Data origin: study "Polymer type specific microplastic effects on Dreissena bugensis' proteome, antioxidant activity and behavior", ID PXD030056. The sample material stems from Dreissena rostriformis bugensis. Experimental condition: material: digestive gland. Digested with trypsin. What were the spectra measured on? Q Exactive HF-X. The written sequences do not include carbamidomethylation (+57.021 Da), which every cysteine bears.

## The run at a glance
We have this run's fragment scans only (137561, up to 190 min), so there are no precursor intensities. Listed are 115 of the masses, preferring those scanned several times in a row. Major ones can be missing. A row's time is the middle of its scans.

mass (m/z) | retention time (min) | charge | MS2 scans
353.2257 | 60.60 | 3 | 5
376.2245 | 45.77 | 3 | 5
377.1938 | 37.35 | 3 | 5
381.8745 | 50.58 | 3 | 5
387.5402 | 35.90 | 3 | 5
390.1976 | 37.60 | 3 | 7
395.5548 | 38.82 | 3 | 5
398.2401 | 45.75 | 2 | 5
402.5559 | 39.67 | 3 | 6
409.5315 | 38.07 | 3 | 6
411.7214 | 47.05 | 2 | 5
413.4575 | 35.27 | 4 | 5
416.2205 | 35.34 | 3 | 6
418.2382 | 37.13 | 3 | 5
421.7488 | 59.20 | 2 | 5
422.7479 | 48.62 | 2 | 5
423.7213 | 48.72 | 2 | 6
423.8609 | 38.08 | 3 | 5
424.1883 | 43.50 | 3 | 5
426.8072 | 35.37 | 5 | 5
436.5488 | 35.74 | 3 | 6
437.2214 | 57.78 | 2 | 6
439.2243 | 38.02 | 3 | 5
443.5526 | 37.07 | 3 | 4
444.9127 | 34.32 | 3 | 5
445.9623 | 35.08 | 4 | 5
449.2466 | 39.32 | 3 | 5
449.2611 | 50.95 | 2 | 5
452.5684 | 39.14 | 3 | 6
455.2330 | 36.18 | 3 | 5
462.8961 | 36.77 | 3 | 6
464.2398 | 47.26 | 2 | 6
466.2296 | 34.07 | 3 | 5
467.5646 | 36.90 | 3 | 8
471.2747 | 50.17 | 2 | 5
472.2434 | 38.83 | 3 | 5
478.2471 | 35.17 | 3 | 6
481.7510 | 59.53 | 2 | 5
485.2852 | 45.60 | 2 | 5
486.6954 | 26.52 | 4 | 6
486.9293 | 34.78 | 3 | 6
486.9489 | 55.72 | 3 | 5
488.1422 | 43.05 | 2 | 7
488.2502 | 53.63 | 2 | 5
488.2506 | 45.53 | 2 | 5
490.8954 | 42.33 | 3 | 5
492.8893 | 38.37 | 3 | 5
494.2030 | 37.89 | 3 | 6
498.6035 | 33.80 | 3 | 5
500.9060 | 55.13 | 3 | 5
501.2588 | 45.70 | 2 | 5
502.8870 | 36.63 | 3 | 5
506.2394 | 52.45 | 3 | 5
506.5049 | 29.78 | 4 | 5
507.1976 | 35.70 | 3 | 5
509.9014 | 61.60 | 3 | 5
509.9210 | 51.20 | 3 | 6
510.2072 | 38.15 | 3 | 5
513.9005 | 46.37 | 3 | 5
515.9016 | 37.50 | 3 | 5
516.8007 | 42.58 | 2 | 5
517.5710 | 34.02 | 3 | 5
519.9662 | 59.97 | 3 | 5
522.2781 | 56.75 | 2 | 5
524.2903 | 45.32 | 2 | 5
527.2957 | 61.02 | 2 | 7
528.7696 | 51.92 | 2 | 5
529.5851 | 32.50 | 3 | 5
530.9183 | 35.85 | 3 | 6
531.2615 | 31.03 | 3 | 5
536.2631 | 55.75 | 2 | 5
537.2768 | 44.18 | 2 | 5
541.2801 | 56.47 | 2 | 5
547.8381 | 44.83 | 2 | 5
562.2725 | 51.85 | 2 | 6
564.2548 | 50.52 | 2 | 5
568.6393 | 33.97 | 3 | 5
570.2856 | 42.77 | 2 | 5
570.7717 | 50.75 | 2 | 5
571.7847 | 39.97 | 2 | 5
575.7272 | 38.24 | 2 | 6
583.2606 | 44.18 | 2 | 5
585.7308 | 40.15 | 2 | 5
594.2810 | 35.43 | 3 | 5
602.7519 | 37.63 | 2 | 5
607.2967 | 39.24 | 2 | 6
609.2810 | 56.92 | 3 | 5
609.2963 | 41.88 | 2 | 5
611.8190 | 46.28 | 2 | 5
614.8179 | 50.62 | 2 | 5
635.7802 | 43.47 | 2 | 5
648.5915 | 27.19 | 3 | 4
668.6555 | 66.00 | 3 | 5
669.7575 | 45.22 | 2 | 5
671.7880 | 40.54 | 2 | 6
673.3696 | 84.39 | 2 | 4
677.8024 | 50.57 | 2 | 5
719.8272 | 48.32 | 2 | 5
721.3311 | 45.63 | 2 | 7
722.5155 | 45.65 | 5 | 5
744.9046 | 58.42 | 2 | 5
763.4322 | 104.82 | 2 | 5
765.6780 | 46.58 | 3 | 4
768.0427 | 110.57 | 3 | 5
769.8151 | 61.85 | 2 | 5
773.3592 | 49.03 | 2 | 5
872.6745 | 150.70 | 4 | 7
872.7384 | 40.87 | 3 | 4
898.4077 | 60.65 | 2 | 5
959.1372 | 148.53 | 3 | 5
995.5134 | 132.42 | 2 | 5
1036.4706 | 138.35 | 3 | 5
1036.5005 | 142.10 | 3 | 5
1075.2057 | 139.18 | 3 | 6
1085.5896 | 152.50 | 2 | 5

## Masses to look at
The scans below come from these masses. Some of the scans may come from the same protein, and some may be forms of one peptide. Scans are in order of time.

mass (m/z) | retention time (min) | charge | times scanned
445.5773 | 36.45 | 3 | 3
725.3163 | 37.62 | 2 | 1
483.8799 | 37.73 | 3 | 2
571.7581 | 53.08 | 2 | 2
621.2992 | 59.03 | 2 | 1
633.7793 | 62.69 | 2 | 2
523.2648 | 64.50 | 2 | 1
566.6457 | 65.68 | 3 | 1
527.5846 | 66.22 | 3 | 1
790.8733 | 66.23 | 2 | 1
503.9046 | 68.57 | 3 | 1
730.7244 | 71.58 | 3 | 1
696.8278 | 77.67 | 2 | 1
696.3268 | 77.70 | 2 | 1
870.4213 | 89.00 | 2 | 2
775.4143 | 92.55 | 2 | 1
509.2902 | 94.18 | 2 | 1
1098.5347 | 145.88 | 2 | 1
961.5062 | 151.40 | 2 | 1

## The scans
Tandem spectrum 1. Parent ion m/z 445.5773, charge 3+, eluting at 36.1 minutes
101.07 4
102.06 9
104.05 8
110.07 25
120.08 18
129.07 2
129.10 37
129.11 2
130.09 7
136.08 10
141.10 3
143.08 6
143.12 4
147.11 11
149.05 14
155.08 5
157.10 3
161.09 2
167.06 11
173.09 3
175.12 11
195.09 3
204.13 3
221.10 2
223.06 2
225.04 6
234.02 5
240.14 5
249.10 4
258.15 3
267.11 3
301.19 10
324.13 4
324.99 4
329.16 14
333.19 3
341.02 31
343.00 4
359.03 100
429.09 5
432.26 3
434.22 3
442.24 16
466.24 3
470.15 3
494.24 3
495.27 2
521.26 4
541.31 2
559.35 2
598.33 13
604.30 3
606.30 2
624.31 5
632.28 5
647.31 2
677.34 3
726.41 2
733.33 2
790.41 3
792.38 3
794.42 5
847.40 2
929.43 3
Rank 1: RGDIVGIEGHPGK 99%
Fragment annotation: y1-H2O 129.10; imm(H) 110.07; b4 442.24; b3 329.16; b6 598.33; y1 147.11; y3 301.19; imm(E) 102.06; y1-NH3 130.09; y6 624.31; y8 794.42; internal-EGH 324.13; y2 204.13; y6-H2O 606.30; b5 541.31; a1 129.11; y5 495.27

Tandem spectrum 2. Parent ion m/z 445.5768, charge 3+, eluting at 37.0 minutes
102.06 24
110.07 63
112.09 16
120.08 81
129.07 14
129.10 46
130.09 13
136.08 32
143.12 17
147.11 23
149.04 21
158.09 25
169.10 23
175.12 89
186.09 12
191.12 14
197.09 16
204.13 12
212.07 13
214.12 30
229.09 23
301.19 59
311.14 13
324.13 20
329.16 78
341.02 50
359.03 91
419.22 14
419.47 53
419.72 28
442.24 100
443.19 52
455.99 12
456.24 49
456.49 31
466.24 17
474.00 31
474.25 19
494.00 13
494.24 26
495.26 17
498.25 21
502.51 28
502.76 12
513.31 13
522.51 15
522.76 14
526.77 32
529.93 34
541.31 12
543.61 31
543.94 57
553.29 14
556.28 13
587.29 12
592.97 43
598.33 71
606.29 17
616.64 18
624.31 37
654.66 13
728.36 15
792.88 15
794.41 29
Same precursor as scan 1. Recurring here: scan 1's b5, b6, y1, y2, y3, y5, y6 and y8.
Rank 1: RGDIVGIEGHPGK 99%
Fragment annotation: b4 442.24; b3 329.16; b6 598.33; imm(H) 110.07; y3 301.19; y1-H2O 129.10; y6 624.31; y8 794.41; imm(E) 102.06; y1 147.11; internal-EGH 324.13; y5 495.26; imm(R-NH3) 112.09; a5 513.31; y1-NH3 130.09; b5 541.31; y2 204.13

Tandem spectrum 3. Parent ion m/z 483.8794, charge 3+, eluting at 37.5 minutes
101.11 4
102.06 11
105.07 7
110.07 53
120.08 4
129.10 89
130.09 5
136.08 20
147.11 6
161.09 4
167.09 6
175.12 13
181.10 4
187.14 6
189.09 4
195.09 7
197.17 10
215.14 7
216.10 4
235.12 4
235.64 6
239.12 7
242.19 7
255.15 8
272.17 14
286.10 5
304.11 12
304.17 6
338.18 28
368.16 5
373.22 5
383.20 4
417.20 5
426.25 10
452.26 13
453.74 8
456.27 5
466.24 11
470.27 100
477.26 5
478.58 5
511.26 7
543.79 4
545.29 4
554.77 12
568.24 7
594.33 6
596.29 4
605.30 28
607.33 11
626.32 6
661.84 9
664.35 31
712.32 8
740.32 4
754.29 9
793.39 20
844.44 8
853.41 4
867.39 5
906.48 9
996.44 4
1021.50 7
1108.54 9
Rank 1: SQTHELGEDDYR 99%
Fragment annotation: imm(H) 110.07; y2 338.18; imm(Y) 136.08; y1 175.12; imm(E) 102.06; y6 754.29; y4 568.24; y7 867.39; b2 216.10; y8 996.44

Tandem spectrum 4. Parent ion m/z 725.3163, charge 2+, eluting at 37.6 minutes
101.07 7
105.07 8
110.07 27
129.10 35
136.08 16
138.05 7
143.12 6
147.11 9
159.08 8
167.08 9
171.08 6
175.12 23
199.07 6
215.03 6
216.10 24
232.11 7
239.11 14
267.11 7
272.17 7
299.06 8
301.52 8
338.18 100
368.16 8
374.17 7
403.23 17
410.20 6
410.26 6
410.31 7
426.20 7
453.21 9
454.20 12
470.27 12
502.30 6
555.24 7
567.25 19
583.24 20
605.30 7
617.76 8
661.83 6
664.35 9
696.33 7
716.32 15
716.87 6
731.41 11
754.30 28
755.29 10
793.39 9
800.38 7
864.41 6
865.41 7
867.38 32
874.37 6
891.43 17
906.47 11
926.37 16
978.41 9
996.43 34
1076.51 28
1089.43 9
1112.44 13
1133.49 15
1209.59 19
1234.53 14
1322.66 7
Same neutral mass as scan 3, in a different charge state and at about the same time. Shared peaks include scan 3's b2, y1, y2, y6, y7 and y8.
Rank 1: SQTHELGEDDYR 99%
Fragment annotation: y2 338.18; y8 996.43; y7 867.38; y6 754.30; imm(H) 110.07; b2 216.10; y1 175.12; b5 583.24; y9++ 567.25; imm(Y) 136.08; precursor-H2O++ 716.32; y9 1133.49; internal-TH 239.11; y10 1234.53; b10 1112.44; b4 454.20; y8-H2O 978.41; y3 453.21; y10++ 617.76; internal-THE 368.16; internal-HE 267.11; b6 696.33; imm(Q) 101.07; b2-NH3 199.07

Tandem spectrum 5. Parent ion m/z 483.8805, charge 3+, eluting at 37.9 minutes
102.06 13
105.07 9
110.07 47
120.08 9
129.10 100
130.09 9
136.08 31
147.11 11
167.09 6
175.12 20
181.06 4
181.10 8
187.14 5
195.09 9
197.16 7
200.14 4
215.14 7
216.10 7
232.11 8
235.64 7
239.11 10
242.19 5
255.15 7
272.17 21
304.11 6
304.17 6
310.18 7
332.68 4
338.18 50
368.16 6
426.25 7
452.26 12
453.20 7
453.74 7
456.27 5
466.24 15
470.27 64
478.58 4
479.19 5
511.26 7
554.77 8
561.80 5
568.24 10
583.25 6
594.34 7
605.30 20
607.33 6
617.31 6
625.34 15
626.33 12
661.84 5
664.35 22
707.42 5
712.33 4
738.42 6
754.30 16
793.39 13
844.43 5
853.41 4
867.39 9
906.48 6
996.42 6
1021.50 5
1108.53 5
The same neutral mass as scan 4, at another charge and at about the same time. Recurring here: scan 4's b2, b5, y1, y2, y6, y7 and y8.
Rank 1: SQTHELGEDDYR 99%
Fragment annotation: y2 338.18; imm(H) 110.07; imm(Y) 136.08; y1 175.12; y6 754.30; imm(E) 102.06; y4 568.24; y7 867.39; b2 216.10; internal-THE 368.16; b5 583.25; y8 996.42

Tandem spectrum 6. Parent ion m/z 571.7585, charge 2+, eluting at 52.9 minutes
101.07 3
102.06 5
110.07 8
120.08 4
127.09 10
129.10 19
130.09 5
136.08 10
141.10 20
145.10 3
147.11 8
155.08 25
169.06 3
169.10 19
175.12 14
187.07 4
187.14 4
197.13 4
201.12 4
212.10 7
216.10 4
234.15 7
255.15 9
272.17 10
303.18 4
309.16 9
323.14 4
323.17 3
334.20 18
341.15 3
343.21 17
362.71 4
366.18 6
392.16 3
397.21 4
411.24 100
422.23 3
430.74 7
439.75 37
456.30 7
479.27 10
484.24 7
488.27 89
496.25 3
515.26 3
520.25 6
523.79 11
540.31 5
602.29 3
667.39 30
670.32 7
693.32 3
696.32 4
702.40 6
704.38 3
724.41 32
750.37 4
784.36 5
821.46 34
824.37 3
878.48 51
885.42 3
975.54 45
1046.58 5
Rank 1: EGATNWSYSK 90%
Fragment annotation: y1-H2O 129.10; imm(Y) 136.08; y1 147.11; y4 484.24; y2 234.15; y5 670.32; a1 102.06; y6 784.36; y1-NH3 130.09; y3 397.21; b2 187.07; b4-H2O 341.15; y7 885.42; b2-H2O 169.06

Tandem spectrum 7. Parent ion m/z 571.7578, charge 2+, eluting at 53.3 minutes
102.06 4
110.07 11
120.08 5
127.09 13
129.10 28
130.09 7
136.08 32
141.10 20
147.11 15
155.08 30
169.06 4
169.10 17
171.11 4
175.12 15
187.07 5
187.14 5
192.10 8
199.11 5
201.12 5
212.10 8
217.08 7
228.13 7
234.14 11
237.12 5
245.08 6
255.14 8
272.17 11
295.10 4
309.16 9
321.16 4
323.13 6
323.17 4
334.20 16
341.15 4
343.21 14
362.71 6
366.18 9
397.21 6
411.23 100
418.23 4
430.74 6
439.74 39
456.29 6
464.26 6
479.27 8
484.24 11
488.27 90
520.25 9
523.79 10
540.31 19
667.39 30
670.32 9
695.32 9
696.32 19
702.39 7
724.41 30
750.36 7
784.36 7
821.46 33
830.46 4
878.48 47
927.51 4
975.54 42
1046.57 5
Same precursor as scan 6 and at about the same time. The peaks in common include that scan's b2, y1, y2, y3, y4, y5 and y6.
Rank 1: EGATNWSYSK 90%
Fragment annotation: imm(Y) 136.08; y1-H2O 129.10; y1 147.11; y4 484.24; y2 234.14; y5 670.32; y6 784.36; y1-NH3 130.09; y3 397.21; b2 187.07; a1 102.06; b2-H2O 169.06; b4-H2O 341.15

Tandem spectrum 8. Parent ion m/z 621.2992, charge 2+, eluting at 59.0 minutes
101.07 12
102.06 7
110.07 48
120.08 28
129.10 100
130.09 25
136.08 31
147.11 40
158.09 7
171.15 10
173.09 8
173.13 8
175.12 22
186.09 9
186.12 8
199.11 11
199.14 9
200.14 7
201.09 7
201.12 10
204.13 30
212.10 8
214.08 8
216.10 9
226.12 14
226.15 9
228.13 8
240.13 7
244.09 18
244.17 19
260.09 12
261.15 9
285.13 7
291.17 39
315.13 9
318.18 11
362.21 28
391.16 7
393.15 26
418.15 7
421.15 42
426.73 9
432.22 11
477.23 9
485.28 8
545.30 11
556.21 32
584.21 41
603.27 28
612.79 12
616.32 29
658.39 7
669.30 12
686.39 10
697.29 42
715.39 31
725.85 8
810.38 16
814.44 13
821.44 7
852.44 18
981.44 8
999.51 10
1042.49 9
Rank 1: [-17.0265]-QGDHYILNGNK 99%
Fragment annotation: y1-H2O 129.10; imm(H) 110.07; b4 421.15; b6 697.29; b5 584.21; y1 147.11; a5 556.21; imm(Y) 136.08; a4 393.15; y1-NH3 130.09; b7 810.38; imm(Q) 101.07; a6 669.30; precursor-NH3++ 612.79; y4 432.22; y3 318.18; y5 545.30; y2 261.15; b9 981.44; y6 658.39; y7 821.44

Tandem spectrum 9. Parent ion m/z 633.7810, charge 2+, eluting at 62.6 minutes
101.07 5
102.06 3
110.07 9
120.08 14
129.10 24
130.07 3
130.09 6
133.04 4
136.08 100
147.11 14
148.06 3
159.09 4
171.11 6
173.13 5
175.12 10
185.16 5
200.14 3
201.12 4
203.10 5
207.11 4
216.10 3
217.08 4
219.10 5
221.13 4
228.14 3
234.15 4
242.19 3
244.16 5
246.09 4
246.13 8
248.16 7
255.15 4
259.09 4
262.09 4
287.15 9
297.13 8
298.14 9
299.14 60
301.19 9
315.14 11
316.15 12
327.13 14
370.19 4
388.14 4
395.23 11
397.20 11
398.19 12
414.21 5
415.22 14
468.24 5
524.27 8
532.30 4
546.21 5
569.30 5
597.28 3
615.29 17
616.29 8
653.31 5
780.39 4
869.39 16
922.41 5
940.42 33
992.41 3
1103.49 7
Rank 1: YYASEEE[+14.0157]FSK 30%
Fragment annotation: imm(Y) 136.08; a2 299.14; y8 940.42; y1-H2O 129.10; y7 869.39; imm(F) 120.08; y1 147.11; b2 327.13; y4 524.27; y9 1103.49; y1-NH3 130.09; y5 653.31; internal-EE 259.09; internal-SE 217.08; y2 234.15; imm(E) 102.06

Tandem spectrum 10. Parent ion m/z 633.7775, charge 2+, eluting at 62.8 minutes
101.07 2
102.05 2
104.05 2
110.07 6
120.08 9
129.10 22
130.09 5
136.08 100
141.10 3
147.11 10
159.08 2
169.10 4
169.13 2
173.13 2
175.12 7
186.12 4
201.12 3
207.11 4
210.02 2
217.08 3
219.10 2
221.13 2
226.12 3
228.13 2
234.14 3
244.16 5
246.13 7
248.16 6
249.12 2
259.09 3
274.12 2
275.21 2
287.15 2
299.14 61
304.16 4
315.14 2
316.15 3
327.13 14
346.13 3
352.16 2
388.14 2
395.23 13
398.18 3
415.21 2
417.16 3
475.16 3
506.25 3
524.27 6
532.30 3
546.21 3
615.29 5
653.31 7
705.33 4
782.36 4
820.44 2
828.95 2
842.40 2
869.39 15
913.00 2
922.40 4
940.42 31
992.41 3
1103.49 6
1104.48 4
Rank 1: unidentified

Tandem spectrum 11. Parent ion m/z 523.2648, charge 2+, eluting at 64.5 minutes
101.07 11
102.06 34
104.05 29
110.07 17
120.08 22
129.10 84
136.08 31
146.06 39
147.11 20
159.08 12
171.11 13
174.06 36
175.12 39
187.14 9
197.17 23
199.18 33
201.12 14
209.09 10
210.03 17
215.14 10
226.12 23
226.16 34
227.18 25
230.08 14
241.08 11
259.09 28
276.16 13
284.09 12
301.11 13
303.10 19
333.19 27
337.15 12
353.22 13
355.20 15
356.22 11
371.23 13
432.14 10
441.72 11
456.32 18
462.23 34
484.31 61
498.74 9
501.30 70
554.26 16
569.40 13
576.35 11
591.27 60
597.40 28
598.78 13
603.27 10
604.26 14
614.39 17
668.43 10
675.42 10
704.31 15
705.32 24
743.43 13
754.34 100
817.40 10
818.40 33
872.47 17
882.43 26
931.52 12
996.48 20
Rank 1: [+42.0106]-MEELPKEK 99%
Fragment annotation: y1-H2O 129.10; y4 501.30; a1 146.06; b1 174.06; imm(E) 102.06; imm(M) 104.05; y1 147.11; b2 303.10; y5 614.39; y7 872.47; y2 276.16; y6 743.43; b3 432.14

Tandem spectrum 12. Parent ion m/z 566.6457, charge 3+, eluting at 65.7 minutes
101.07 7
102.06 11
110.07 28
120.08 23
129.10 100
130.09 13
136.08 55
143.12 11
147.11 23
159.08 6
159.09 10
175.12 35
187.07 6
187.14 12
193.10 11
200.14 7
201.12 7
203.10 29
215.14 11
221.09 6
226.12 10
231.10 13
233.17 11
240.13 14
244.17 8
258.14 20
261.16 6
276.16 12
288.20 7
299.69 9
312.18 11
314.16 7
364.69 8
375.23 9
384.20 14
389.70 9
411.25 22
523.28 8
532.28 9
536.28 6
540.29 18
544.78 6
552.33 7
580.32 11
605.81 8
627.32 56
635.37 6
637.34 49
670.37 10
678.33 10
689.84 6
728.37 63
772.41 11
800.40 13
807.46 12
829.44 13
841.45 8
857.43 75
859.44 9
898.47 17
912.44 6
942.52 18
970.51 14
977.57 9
Rank 1: TEKPQHGITAFLVEK 99%
Fragment annotation: y1-H2O 129.10; a2 203.10; imm(H) 110.07; y1 147.11; imm(F) 120.08; y2-H2O 258.14; y1-NH3 130.09; b2 231.10; y7 807.46; y2 276.16; imm(E) 102.06; y12++ 670.37; y9 977.57; b7++ 389.70; y3 375.23; b10++ 532.28; b10-H2O++ 523.28; b11++ 605.81; imm(Q) 101.07; y5 635.37

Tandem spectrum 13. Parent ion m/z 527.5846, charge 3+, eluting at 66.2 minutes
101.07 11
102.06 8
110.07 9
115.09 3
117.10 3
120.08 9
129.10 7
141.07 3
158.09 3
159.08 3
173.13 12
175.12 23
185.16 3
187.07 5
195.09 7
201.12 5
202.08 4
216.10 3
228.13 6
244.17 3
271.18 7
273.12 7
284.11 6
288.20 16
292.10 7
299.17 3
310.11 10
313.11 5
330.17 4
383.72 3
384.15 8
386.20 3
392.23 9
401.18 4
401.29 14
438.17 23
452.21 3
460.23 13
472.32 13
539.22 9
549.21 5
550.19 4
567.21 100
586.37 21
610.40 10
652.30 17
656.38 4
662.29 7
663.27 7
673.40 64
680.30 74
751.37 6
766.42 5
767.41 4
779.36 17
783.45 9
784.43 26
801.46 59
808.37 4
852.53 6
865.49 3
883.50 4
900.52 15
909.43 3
Rank 1: ADEIDKTNSFPGMR 90%
Fragment annotation: y1 175.12; y4 460.23; imm(F) 120.08; imm(E) 102.06; b2 187.07; y7 808.37; y8 909.43; a2 159.08; y1-NH3 158.09
Likely interfering peptide: HGDQELVQSNAILR, charge 3, m/z 527.28; its peaks: b2 195.09; y2 288.20; b3 310.11; y3 401.29; b4 438.17; y4 472.32; b5 567.21; y5 586.37; y6 673.40; b6 680.30; b7 779.36; y7 801.46; y8 900.52

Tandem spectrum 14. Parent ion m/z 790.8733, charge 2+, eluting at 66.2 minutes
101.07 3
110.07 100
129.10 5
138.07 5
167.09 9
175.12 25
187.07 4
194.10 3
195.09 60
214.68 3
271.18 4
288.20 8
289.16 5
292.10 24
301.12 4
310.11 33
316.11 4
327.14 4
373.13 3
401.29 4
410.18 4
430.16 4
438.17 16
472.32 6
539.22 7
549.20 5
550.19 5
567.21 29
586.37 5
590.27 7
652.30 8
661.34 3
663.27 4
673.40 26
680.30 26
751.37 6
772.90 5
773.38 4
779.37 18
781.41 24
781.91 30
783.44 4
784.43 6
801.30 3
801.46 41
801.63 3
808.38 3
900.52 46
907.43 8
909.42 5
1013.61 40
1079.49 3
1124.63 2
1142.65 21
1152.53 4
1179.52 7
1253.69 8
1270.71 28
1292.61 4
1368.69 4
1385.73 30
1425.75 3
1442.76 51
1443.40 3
Same neutral mass as scan 13, in a different charge state and at about the same time. The peaks in common include that scan's b2, y1, y7 and y8.
Rank 1: ADEIDKTNSFPGMR 90%
Fragment annotation: y1 175.12; y5-NH3 590.27; y8 909.42; y10 1152.53; b3 316.11; b2 187.07; y7 808.38
Likely interfering peptide: HGDQELVQSNAILR, charge 2, m/z 790.41; its peaks: b2 195.09; y2 288.20; b3 310.11; y3 401.29; b4 438.17; y4 472.32; b5 567.21; y5 586.37; y6 673.40; b6 680.30; b7 779.37; y7 801.46; y8 900.52; b8 907.43; y9 1013.61; y10 1142.65; y11 1270.71; b12 1292.61; y12 1385.73; y13 1442.76

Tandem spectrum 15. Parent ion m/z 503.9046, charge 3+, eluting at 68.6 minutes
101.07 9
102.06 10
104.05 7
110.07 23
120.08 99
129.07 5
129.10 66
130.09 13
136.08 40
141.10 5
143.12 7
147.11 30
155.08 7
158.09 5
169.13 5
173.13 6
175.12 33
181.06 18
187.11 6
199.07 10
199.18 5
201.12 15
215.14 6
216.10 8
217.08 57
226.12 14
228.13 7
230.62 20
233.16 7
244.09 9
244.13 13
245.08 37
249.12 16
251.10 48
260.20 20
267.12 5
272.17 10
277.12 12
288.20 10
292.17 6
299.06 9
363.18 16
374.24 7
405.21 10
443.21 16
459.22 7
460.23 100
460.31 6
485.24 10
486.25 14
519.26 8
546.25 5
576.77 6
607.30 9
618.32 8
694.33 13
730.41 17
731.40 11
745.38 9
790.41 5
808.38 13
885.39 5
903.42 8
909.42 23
Against scan 13, the neutral mass is about 71.04 Da lighter. Shared peaks include that scan's y1, y4, y7 and y8.
Rank 1: DEIDKTNSFPGMR 99%
Fragment annotation: y4 460.23; imm(F) 120.08; a2 217.08; b2 245.08; y1 175.12; y8 909.42; y4++ 230.62; y4-NH3 443.21; y3 363.18; internal-EIDK 486.25; internal-DK 244.13; y7 808.38; y6 694.33; imm(E) 102.06; y5 607.30; y9++ 519.26; b8 903.42; internal-TN 216.10; internal-DKTN 459.22; imm(M) 104.05; internal-PG 155.08; y10++ 576.77; y1-NH3 158.09; b8-H2O 885.39

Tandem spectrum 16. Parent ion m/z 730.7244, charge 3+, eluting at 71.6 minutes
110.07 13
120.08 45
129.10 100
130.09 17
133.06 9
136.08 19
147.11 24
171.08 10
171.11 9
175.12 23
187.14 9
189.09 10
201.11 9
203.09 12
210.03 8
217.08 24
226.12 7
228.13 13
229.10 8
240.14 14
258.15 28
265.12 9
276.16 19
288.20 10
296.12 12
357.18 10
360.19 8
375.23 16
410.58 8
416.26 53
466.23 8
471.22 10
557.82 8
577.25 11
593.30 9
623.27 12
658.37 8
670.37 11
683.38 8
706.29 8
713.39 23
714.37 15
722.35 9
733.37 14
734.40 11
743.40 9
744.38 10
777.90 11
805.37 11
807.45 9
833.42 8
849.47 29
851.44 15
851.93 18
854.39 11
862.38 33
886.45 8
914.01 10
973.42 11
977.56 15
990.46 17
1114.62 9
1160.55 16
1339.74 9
Rank 1: TDFKTEKPQHGITAFLVEK with an M+1 precursor 99%
Fragment annotation: y1-H2O 129.10; imm(F) 120.08; y15++ 849.47; y2-H2O 258.15; b2 217.08; y1 147.11; y2 276.16; b15++ isotope 851.93; y1-NH3 130.09; y3 375.23; y9 977.56; b15++ 851.44; b13-H2O++ 733.37; imm(H) 110.07; y12++ 670.37; b14++ 777.90; a2 189.09; y10 1114.62; y7 807.45; b5 593.30; y12 1339.74; y17+++ 658.37; y10++ 557.82

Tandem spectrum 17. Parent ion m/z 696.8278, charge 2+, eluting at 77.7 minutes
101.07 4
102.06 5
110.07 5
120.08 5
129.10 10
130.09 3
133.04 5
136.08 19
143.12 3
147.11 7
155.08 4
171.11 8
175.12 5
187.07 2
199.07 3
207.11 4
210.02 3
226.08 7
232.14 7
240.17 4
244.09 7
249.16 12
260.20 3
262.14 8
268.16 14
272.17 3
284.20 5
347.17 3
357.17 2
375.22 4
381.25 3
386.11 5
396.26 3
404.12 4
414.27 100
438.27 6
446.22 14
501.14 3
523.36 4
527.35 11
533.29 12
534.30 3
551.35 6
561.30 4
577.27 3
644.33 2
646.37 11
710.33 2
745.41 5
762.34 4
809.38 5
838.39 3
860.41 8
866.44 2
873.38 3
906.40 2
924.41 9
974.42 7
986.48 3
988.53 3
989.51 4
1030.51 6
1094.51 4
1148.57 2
Rank 1: ENCDQVISALDK with an M+1 precursor 99%
Fragment annotation: y5 533.29; y6 646.37; y1-H2O 129.10; y2 262.14; b2-H2O 226.08; b2 244.09; y1 147.11; b3-H2O 386.11; imm(C(cam)) 133.04; a1 102.06; y3 375.22; imm(Q) 101.07; b3 404.12; y9 988.53; y1-NH3 130.09; b4-H2O 501.14; y10 1148.57

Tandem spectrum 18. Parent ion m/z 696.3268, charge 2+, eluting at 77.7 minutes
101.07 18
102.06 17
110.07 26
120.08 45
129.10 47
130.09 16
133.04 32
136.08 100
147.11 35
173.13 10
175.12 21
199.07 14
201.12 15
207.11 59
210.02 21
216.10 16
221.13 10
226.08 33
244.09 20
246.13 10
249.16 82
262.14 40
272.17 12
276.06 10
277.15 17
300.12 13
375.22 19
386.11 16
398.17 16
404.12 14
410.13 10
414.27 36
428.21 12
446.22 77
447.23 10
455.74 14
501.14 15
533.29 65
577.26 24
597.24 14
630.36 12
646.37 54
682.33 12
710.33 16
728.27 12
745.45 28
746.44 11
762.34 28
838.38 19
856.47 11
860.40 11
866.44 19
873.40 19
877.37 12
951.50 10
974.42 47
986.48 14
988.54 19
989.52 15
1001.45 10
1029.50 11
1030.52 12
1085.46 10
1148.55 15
Rank 1: ENCDQVISALDK 99%
Fragment annotation: y5 533.29; y6 646.37; y1-H2O 129.10; y2 262.14; y1 147.11; b2-H2O 226.08; imm(C(cam)) 133.04; y7 745.45; b2 244.09; y9 988.54; y3 375.22; imm(Q) 101.07; a1 102.06; b3-H2O 386.11; a2 216.10; y1-NH3 130.09; y10 1148.55; b4-H2O 501.14; b3 404.12; b6-H2O 728.27; y8-NH3 856.47

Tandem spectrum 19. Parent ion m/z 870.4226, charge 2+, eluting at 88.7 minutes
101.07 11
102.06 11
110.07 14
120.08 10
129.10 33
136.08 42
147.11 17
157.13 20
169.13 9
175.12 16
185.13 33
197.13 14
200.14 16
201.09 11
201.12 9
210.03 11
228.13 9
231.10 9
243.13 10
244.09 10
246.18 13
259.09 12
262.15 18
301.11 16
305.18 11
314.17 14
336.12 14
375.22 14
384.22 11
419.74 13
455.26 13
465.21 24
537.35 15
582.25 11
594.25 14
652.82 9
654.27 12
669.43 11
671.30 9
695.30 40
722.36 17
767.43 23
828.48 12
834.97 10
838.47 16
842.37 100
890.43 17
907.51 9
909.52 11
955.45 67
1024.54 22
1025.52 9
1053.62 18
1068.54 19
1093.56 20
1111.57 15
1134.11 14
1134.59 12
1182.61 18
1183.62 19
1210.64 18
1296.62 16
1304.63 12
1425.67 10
Rank 1: LAEENNLIFTECSAK with an M+1 precursor 99%
Fragment annotation: y7 842.37; y8 955.45; y6 695.30; b2 185.13; y1-H2O 129.10; y4 465.21; a2 157.13; y9 1068.54; y1 147.11; y2-H2O 200.14; y11 1296.62; b3 314.17; y5 594.25; internal-NNLI 455.26; b6-NH3 654.27; imm(E) 102.06; y3 305.18; y12 1425.67; imm(F) 120.08; b6 671.30; y2-NH3 201.12

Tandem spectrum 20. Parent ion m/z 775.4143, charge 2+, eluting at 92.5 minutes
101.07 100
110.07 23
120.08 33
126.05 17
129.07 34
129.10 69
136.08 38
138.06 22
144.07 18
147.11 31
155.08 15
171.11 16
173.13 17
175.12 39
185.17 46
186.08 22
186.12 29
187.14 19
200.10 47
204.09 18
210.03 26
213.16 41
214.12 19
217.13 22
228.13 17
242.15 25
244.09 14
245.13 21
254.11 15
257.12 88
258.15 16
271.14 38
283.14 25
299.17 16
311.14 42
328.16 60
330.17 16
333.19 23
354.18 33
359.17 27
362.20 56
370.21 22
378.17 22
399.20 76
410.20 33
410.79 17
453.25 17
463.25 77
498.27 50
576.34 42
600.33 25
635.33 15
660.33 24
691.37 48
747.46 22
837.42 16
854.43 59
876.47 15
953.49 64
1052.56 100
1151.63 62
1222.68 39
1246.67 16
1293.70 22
Rank 1: GAQAAVVVYDITSQK 99%
Fragment annotation: y9 1052.56; a2 101.07; b3 257.12; y4 463.25; b5 399.20; y1-H2O 129.10; y8 953.49; y10 1151.63; b4 328.16; y7 854.43; y3 362.20; b6 498.27; y6 691.37; internal-AQ 200.10; y5 576.34; b4-NH3 311.14; y11 1222.68; imm(Y) 136.08; internal-AQA 271.14; b2 129.07; y1 147.11; internal-AAV 242.15; y12 1293.70; internal-QAAV 370.21; internal-VYD 378.17; internal-DIT 330.17; internal-AV 171.11; y2-NH3 258.15

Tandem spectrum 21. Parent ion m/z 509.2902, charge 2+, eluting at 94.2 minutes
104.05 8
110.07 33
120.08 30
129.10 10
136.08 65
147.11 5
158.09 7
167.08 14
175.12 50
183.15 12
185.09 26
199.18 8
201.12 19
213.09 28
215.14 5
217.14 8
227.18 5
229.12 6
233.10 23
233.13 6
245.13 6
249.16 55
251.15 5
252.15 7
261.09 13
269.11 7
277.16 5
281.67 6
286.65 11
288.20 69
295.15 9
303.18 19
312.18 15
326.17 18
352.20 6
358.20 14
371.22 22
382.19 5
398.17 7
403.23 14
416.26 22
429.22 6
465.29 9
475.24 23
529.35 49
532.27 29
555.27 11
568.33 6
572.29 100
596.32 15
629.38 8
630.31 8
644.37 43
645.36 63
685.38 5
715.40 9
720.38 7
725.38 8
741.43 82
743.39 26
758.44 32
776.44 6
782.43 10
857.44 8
Rank 1: YLPDLIAGR 99%
Fragment annotation: y7 741.43; imm(Y) 136.08; a2 249.16; y1 175.12; y5 529.35; y6 644.37; y7++ 371.22; y4 416.26; y3 303.18; internal-LPD 326.17; b6 715.40; y1-NH3 158.09; b2 277.16

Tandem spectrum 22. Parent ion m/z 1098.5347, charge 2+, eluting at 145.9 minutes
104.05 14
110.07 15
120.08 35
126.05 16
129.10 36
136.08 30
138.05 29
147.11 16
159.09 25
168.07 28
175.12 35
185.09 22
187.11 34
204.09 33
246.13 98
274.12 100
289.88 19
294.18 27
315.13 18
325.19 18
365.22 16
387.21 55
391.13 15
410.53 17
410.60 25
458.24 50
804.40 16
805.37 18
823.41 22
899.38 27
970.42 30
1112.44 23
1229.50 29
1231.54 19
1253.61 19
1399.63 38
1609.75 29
Rank 1: CILAAGPLGIMQACCDVAFK with an M+1 precursor 99%
Fragment annotation: b2 274.12; a2 246.13; b3 387.21; b4 458.24; y12 1399.63; y1-H2O 129.10; imm(F) 120.08; y8 970.42; y14 1609.75; y10 1229.50; y2 294.18; y7 899.38; y14++ 805.37; internal-GPLG 325.19; y1 147.11; y3 365.22; imm(M) 104.05

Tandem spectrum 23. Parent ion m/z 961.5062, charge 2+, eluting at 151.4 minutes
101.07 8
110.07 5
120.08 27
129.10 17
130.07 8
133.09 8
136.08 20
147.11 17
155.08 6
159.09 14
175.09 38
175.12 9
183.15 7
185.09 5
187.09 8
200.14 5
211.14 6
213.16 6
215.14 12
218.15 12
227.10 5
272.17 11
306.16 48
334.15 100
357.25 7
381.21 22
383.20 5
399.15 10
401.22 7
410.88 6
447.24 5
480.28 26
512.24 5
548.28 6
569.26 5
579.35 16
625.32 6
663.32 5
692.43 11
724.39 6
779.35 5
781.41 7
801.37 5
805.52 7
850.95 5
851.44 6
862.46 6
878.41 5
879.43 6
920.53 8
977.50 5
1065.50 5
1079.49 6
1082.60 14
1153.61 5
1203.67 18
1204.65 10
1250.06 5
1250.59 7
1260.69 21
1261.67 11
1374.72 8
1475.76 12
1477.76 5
Rank 1: no peptide assigned

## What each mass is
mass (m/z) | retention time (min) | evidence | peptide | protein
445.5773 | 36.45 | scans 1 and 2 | RGDIVGIEGHPGK | Lysine--tRNA ligase (A0A9D4IE83)
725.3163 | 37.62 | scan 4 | SQTHELGEDDYR | Glucose-methanol-choline oxidoreductase N-terminal domain-containing protein (A0A9D4IM95)
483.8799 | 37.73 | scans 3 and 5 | SQTHELGEDDYR | Glucose-methanol-choline oxidoreductase N-terminal domain-containing protein (A0A9D4IM95)
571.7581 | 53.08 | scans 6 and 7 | EGATNWSYSK | Glucose-methanol-choline oxidoreductase N-terminal domain-containing protein (A0A9D4IM95)
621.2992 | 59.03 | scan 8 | [-17.0265]-QGDHYILNGNK | Uncharacterized protein (A0A9D4LRV9)
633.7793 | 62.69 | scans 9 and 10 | YYASEEE[+14.0157]FSK (only a guess) | Lysine--tRNA ligase (A0A9D4IE83), if the peptide is right
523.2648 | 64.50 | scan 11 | [+42.0106]-MEELPKEK | Uncharacterized protein (A0A9D4LRV9)
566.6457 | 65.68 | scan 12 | TEKPQHGITAFLVEK | Uncharacterized protein (A0A9D4LRV9)
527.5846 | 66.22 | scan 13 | ADEIDKTNSFPGMR | Uncharacterized protein (A0A9D4LRV9)
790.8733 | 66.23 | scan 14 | ADEIDKTNSFPGMR | Uncharacterized protein (A0A9D4LRV9)
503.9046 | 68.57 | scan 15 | DEIDKTNSFPGMR | Uncharacterized protein (A0A9D4LRV9)
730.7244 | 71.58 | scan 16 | TDFKTEKPQHGITAFLVEK with an M+1 precursor | Uncharacterized protein (A0A9D4LRV9)
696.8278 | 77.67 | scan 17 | ENCDQVISALDK with an M+1 precursor | Uncharacterized protein (A0A9D4LRV9)
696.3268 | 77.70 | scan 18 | ENCDQVISALDK | Uncharacterized protein (A0A9D4LRV9)
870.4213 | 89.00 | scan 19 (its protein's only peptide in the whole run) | LAEENNLIFTECSAK with an M+1 precursor | Rab5 (A0A9D4BW29) (rests on one peptide)
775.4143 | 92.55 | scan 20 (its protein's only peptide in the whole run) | GAQAAVVVYDITSQK | Rab5 (A0A9D4BW29) (rests on one peptide)
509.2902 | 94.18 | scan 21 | YLPDLIAGR | Uncharacterized protein (A0A9D4LRV9)
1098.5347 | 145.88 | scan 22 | CILAAGPLGIMQACCDVAFK with an M+1 precursor | Uncharacterized protein (A0A9D4LRV9)
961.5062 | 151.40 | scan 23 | unlabelled | -

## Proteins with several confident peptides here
- Scans 3, 4, 5, 6 and 7: 2 peptides of Glucose-methanol-choline oxidoreductase N-terminal domain-containing protein (DPMN_178089, A0A9D4IM95, Dreissena polymorpha). These scans cover residues 659-668 and 676-687 of its 830 residues.
- Scans 8, 11, 12, 13, 14, 15, 16, 17, 18, 21 and 22: 9 peptides of Uncharacterized protein (DPMN_024711, A0A9D4LRV9, Dreissena polymorpha). These scans cover residues 1-8, 424-435, 509-522, 593-601, 627-637, 655-673 and 729-748 of its 764 residues.
- Scans 19 and 20: 2 peptides of Rab5 (DPMN_067765, A0A9D4BW29, Dreissena polymorpha). These scans cover residues 5-19 and 65-79 of its 123 residues.